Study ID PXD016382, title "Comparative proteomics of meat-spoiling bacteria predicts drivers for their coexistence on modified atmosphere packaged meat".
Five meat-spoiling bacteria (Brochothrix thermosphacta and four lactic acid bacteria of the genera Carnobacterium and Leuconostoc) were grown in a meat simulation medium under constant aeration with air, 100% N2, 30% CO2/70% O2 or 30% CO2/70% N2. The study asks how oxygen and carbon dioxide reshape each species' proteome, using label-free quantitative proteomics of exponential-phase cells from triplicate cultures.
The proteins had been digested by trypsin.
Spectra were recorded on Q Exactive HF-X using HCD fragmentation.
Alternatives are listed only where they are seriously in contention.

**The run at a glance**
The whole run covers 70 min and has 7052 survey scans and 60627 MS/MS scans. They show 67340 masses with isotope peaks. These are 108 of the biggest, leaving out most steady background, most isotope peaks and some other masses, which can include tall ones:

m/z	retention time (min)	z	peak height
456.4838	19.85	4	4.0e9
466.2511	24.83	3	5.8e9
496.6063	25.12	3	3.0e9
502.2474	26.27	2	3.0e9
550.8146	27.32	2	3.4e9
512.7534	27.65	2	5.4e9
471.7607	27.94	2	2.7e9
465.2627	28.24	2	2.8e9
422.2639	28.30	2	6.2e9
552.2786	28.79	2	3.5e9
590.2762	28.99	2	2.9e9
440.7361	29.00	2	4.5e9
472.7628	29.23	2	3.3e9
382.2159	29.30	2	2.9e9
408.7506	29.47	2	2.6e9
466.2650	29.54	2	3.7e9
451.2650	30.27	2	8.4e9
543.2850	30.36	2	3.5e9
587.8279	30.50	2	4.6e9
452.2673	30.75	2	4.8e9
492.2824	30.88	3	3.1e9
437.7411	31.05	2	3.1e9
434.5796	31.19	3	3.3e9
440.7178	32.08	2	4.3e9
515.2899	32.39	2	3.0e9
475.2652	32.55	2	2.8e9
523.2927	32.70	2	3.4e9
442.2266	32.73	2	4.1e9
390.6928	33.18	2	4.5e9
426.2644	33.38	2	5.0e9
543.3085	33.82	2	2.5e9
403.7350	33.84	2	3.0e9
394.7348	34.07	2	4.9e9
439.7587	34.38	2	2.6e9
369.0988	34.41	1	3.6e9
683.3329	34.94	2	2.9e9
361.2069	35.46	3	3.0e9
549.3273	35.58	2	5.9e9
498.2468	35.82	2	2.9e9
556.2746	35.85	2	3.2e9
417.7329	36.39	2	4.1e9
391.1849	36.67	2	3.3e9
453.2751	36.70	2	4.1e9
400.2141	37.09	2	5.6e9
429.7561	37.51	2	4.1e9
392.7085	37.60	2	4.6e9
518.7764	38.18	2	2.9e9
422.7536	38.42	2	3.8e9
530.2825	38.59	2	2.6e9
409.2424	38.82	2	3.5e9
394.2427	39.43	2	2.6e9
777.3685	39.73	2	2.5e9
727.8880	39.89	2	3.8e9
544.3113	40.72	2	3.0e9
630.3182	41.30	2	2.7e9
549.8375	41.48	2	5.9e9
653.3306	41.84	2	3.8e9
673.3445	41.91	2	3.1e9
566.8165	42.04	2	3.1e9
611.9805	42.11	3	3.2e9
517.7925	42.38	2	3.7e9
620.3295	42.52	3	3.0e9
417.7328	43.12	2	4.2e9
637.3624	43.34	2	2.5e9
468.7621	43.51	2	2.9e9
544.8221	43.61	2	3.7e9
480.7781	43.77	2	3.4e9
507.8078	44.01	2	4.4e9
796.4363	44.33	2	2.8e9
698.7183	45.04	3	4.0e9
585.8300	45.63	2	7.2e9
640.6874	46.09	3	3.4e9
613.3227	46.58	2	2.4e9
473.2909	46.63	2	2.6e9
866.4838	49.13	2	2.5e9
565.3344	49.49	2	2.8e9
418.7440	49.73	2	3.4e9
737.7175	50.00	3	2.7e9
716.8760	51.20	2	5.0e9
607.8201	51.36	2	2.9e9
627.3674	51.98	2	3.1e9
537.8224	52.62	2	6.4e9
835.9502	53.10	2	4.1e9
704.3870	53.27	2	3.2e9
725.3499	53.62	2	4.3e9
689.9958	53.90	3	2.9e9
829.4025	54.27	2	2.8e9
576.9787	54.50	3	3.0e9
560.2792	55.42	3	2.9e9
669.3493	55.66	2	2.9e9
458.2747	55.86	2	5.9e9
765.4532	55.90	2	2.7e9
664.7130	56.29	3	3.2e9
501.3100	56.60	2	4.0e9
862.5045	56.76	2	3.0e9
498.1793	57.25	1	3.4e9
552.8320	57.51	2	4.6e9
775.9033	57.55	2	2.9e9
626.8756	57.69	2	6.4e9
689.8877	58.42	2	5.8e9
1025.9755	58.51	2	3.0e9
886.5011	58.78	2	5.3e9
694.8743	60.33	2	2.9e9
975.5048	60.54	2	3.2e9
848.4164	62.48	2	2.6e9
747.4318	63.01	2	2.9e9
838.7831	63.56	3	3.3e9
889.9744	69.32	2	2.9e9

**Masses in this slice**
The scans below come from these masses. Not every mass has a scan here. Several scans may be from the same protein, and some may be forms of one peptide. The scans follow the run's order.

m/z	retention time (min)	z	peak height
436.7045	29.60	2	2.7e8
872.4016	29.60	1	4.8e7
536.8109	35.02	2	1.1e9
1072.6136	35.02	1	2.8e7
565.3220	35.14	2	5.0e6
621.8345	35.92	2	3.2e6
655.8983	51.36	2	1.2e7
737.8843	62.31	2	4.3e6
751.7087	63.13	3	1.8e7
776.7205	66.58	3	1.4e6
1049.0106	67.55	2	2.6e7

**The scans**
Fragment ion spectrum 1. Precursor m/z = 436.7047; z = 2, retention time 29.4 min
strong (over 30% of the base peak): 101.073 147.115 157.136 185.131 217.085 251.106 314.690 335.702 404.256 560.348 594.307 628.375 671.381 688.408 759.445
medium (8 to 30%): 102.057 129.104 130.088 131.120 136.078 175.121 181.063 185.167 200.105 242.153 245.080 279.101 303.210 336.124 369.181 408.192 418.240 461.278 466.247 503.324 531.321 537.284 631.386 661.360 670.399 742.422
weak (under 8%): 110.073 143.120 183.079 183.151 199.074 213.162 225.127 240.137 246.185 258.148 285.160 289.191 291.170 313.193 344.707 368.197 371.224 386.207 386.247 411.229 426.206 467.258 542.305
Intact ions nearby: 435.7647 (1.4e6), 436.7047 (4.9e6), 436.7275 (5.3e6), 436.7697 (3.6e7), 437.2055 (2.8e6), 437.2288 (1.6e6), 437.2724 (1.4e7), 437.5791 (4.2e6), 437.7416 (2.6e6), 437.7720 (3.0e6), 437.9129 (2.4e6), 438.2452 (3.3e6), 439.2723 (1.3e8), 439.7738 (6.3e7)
What each peak is: 251.106 a2, 594.307 y6, 136.078 immonium Y, 466.247 y4, 336.124 b3, 279.101 b2, 175.121 y1, 537.284 y5
Proposed peptide: DYGAYAGR (high)
Source protein: Cell division regulator GpsB (gpsB, A0AB35FZB7)
Apparently also in the isolation window: LQAVNTVK [z=2] - 147.115 y1, 242.153 b2, 246.185 y2, 313.193 b3, 461.278 y4, 560.348 y5, 631.386 y6, 759.445 y7

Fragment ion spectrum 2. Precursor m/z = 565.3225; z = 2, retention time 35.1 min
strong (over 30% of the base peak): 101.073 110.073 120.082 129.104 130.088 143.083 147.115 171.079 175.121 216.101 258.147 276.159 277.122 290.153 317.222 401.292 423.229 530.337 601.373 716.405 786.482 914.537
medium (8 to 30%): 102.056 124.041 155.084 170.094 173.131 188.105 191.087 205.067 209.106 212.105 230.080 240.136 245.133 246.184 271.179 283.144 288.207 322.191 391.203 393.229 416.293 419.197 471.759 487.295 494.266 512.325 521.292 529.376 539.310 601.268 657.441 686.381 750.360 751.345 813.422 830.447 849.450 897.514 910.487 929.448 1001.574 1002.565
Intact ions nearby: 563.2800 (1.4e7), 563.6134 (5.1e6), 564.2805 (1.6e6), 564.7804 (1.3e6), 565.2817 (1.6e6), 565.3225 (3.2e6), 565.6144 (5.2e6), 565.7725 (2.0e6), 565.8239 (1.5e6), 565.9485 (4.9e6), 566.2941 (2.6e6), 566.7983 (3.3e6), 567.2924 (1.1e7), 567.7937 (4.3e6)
What each peak is: 101.073 a1, 147.115 y1, 129.104 y1-H2O, 317.222 y3, 786.482 y7, 914.537 y8, 130.088 y1-NH3, 216.101 b2, 1001.574 y9, 416.293 y4, 897.514 y8-NH3, 246.184 y2, 188.105 a2, 657.441 y6, 529.376 y5, 813.422 b7, 102.056 immonium E, 601.268 b5
Proposed peptide: (+57.02)-ASQEQLVAVK (moderate)
Source protein: Cell division regulator GpsB (gpsB, A0AB35FZB7), if the peptide is right

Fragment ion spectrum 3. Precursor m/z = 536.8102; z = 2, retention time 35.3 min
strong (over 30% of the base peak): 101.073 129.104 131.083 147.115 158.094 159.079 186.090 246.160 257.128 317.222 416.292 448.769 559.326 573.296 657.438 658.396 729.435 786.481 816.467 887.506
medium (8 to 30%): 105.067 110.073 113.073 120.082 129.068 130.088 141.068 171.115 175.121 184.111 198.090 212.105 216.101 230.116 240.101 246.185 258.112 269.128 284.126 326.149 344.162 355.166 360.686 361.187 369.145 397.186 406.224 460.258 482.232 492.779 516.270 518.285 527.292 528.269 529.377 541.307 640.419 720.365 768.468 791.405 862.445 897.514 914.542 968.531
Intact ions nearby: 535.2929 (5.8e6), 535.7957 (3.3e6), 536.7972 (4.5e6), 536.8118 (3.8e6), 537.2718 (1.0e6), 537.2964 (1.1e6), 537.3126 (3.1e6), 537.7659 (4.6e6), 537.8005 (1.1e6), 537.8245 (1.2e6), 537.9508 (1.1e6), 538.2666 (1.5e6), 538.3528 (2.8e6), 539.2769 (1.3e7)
What each peak is: 317.222 y3, 786.481 y7, 147.115 y1, 101.073 immonium Q, 448.769 y8-H2O^2, 129.104 y1-H2O, 657.438 y6, 416.292 y4, 159.079 b2, 131.083 a2, 141.068 b2-H2O, 130.088 y1-NH3, 529.377 y5, 897.514 y8-NH3, 914.542 y8, 246.185 y2, 269.128 b3-H2O, 492.779 y9-NH3^2, 768.468 y7-H2O
Proposed peptide: ASQEQLVAVK (very high)
Source protein: Cell division regulator GpsB (gpsB, A0AB35FZB7)
Apparently also in the isolation window: NAASAVVVDAR [z=2] - 175.121 y1, 186.090 b2, 246.160 y2, 257.128 b3, 344.162 b4, 361.187 y3, 460.258 y4, 559.326 y5, 658.396 y6, 729.435 y7, 816.467 y8, 887.506 y9

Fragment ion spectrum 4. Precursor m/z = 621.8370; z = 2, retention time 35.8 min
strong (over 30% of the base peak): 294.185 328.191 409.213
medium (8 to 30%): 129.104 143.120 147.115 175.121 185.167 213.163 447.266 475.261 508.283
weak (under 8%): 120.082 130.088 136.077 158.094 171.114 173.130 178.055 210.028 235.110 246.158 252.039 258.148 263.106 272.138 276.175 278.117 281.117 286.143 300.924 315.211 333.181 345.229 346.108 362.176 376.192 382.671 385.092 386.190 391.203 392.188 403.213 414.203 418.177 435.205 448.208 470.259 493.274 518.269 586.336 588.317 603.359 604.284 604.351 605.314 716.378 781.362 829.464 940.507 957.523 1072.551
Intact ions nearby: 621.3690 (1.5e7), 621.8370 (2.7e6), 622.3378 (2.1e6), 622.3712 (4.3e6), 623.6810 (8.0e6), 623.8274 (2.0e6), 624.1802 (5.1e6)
What each peak is: 143.120 a1, 175.121 y1, 1072.551 y9, 716.378 y6, 829.464 y7, 957.523 y8, 286.143 b2, 414.203 b3, 588.317 y5, 258.148 a2, 345.229 y3, 246.158 y2, 158.094 y1-NH3, 470.259 y8-H2O^2, 171.114 b1
Proposed peptide: (+57.02)-IDQLQNEVAR (low)
Source protein: Cell division regulator GpsB (gpsB, A0AB35FZB7), if the peptide is right

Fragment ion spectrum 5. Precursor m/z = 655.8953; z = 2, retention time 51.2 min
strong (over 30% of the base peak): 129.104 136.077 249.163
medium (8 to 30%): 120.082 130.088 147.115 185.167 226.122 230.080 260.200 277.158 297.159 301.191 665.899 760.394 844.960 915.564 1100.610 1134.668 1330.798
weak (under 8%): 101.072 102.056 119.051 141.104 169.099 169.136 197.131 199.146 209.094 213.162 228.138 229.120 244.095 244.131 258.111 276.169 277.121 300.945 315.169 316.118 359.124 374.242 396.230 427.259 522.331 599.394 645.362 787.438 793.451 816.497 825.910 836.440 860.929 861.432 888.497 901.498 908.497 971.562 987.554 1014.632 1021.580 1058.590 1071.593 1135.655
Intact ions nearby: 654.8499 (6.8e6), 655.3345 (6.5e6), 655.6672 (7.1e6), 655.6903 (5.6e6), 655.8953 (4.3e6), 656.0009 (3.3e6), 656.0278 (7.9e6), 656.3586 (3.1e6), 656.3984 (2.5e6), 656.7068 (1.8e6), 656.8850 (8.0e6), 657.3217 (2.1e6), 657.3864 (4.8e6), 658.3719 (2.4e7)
What each peak is: 129.104 y1-H2O, 147.115 y1, 260.200 y2, 297.159 b3, 130.088 y1-NH3, 915.564 y8, 396.230 b4, 101.072 immonium Q, 816.497 y7, 1014.632 y9, 169.099 b2, 141.104 a2
Proposed peptide: PAQVVTNLDLIK (very high)
Source protein: Cell division regulator GpsB (gpsB, A0AB35FZB7)

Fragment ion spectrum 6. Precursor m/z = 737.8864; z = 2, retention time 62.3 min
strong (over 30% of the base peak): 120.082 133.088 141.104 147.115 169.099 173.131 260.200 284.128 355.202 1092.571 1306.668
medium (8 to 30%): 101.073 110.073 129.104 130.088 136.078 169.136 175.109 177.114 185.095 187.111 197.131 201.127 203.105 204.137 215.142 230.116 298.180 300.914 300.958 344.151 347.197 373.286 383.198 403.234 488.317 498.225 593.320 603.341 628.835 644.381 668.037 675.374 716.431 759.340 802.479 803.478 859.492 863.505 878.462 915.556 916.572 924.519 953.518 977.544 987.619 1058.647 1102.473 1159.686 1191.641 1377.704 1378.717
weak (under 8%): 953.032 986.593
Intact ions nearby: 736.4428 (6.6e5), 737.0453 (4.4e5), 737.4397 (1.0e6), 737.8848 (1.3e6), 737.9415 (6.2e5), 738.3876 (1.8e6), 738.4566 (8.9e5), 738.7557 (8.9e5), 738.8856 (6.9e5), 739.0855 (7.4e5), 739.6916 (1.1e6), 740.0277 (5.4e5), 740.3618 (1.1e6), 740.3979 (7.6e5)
What each peak is: 284.128 b3, 141.104 a2, 169.099 b2, 147.115 y1, 1092.571 y9, 355.202 a4, 1306.668 y11, 120.082 immonium F, 260.200 y2, 129.104 y1-H2O, 716.431 y6, 130.088 y1-NH3, 977.544 y8, 498.225 b5, 383.198 b4, 488.317 y4, 1378.717 y12 13C, 603.341 y5, 1377.704 y12, 1102.473 b10, 863.505 y7, 1191.641 y10, 373.286 y3, 759.340 b7, 344.151 internal LDD
Proposed peptide: PADVDNFLDDIIK (very high)
Source protein: Cell division regulator GpsB (gpsB, A0AB35FZB7)

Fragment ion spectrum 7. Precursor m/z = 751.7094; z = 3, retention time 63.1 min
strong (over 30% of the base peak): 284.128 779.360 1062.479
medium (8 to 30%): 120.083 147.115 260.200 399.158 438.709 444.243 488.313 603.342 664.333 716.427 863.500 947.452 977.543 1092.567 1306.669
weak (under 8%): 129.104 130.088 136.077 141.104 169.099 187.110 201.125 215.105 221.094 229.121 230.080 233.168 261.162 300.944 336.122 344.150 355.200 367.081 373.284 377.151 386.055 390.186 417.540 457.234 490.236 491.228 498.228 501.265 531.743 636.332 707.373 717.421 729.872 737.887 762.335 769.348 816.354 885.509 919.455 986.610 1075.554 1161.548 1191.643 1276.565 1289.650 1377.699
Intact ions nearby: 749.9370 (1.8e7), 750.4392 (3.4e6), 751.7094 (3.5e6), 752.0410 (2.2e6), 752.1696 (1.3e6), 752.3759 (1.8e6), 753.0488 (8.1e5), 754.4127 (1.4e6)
Relative to scan 6, this peptide measures about 778.35 Da heavier. The peaks in common include that scan's y5, y6, y7, y8, y9, y10, y11 and y12. Shifted by that mass: that scan's b2 to 947.452 (b9 here), b3 to 1062.479 (b10 here), b4 to 1161.548 (b11 here), b5 to 1276.565 (b12 here).
What each peak is: 779.360 b7, 1062.479 b10, 284.128 internal DPA, 1092.567 y9, 716.427 y6, 664.333 b6, 603.342 y5, 977.543 y8, 147.115 y1, 863.500 y7, 947.452 b9, 444.243 b4, 438.709 b8^2, 120.083 immonium F, 1306.669 y11, 260.200 y2, 488.313 y4, 399.158 internal DPAD, 1075.554 y9-NH3, 1191.643 y10, 136.077 immonium Y, 187.110 internal DV-CO, 130.088 y1-NH3, 501.265 b5, 498.228 internal PADVD, 769.348 b14^2, 636.332 a6, 737.887 y13^2, 141.104 internal PA-CO, 169.099 internal PA, 215.105 internal DV, 344.150 internal LDD, 129.104 y1-H2O, 233.168 internal FL-CO, 531.743 b10^2, 261.162 internal FL, 373.284 y3, 1276.565 b12, 490.236 internal DNFL, 230.080 internal DN, 1289.650 y11-NH3, 457.234 internal LDDI, 390.186 b7^2, 1161.548 b11, 201.125 internal LD-CO, 919.455 a9, 336.122 internal GYD, 1377.699 y12, 377.151 internal DNF, 762.335 b7-NH3, 229.121 internal LD, 221.094 internal GY
Proposed peptide: RMGVGYDPADVDNFLDDIIK (very high)
Source protein: Cell division regulator GpsB (gpsB, A0AB35FZB7)

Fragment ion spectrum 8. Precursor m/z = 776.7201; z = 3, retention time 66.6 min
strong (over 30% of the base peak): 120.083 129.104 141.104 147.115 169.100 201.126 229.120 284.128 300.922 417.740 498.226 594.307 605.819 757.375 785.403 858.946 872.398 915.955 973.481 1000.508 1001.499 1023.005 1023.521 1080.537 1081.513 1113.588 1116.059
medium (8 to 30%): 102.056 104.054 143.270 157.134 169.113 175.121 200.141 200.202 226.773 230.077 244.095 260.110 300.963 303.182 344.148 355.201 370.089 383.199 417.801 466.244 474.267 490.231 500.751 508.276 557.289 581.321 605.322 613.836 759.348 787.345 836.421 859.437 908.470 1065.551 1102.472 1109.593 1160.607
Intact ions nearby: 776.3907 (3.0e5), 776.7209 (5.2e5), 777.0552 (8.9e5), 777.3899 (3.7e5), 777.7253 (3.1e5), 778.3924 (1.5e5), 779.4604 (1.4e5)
Relative to scan 6, the neutral mass is about 853.38 Da heavier. Shared peaks include that scan's b2, b3, b4, b5, b7 and b10. Shifted by that mass: scan 6's y1 to 1000.508 (y9 here), y2 to 1113.588 (y10 here).
What each peak is: 284.128 b3, 872.398 y8, 1080.537 y19^2, 141.104 a2, 1116.059 y20^2, 973.481 y17^2, 1000.508 y9, 169.100 b2, 757.375 y7, 594.307 y6, 785.403 y14^2, 201.126 internal LD-CO, 120.083 immonium F, 915.955 y16^2, 498.226 b5, 229.120 internal LD, 858.946 y15^2, 1023.005 y18^2, 1113.588 y10, 1102.472 b10, 383.199 b4, 355.201 a4, 500.751 y9^2, 344.148 internal LDD, 466.244 y4, 605.322 y11-NH3^2, 175.121 y1, 613.836 y11^2, 759.348 b7, 557.289 y10^2, 303.182 y3
Proposed peptide: PADVDNFLDDIIKDYGAYAGR (very high)
Source protein: Cell division regulator GpsB (gpsB, A0AB35FZB7)

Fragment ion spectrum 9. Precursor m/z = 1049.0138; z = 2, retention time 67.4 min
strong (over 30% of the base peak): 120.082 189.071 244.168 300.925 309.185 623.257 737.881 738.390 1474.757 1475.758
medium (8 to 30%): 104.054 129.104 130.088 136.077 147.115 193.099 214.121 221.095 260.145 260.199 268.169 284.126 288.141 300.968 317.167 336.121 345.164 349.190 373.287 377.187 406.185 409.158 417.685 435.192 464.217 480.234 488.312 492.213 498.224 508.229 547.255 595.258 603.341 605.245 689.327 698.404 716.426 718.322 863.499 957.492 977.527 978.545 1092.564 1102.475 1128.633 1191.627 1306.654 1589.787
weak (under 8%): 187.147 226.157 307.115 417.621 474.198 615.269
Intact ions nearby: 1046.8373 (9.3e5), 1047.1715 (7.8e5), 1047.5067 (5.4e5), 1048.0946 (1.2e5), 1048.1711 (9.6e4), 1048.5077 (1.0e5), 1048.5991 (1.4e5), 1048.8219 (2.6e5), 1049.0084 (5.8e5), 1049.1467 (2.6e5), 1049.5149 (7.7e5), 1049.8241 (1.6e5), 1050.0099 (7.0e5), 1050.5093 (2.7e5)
Compared with scan 7, the neutral mass is about 156.09 Da lighter. Shared peaks include scan 7's y5, y6, y7, y8, y9, y10, y11 and y13^2. Shifted by that mass: that scan's b4 to 288.141 (b3 here), b5 to 345.164 (b4 here), b6 to 508.229 (b5 here), b7 to 623.257 (b6 here).
What each peak is: 1475.758 y13 13C, 1474.757 y13, 623.257 b6, 189.071 b2, 737.881 y13^2, 120.082 immonium F, 1092.564 y9, 480.234 a5, 288.141 b3, 435.192 internal VGYD, 1589.787 y14, 1191.627 y10, 147.115 y1, 345.164 b4, 977.527 y8, 605.245 b6-H2O, 260.199 y2, 284.126 internal DPA, 336.121 internal GYD, 488.312 y4, 129.104 y1-H2O, 595.258 a6, 1306.654 y11, 136.077 immonium Y, 603.341 y5, 1102.475 b11-H2O, 508.229 b5, 377.187 internal GVGY, 104.054 immonium M, 130.088 y1-NH3, 373.287 y3, 193.099 internal GY-CO, 221.095 internal GY, 214.121 internal GVG, 260.145 a3, 498.224 internal PADVD, 863.499 y7, 716.426 y6, 317.167 a4
Proposed peptide: MGVGYDPADVDNFLDDIIK (very high)
Source protein: Cell division regulator GpsB (gpsB, A0AB35FZB7)

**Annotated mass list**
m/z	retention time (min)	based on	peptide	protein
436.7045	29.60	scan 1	DYGAYAGR	gpsB
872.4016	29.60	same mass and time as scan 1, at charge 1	DYGAYAGR	gpsB
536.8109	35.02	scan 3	ASQEQLVAVK	gpsB
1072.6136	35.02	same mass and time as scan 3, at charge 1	ASQEQLVAVK	gpsB
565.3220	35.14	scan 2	(+57.02)-ASQEQLVAVK (uncertain)	gpsB, if the peptide is right
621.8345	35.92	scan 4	(+57.02)-IDQLQNEVAR (only a guess)	gpsB, if the peptide is right
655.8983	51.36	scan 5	PAQVVTNLDLIK	gpsB
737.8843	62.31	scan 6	PADVDNFLDDIIK	gpsB
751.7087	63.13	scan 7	RMGVGYDPADVDNFLDDIIK	gpsB
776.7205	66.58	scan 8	PADVDNFLDDIIKDYGAYAGR	gpsB
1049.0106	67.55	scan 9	MGVGYDPADVDNFLDDIIK	gpsB

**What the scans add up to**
- Scans 1, 3, 5, 6, 7, 8 and 9: 7 peptides of Cell division regulator GpsB (gpsB, A0AB35FZB7). These scans cover residues 20-47, 64-73 and 101-112 of its 129 residues. Scans 2 and 4 may belong here too.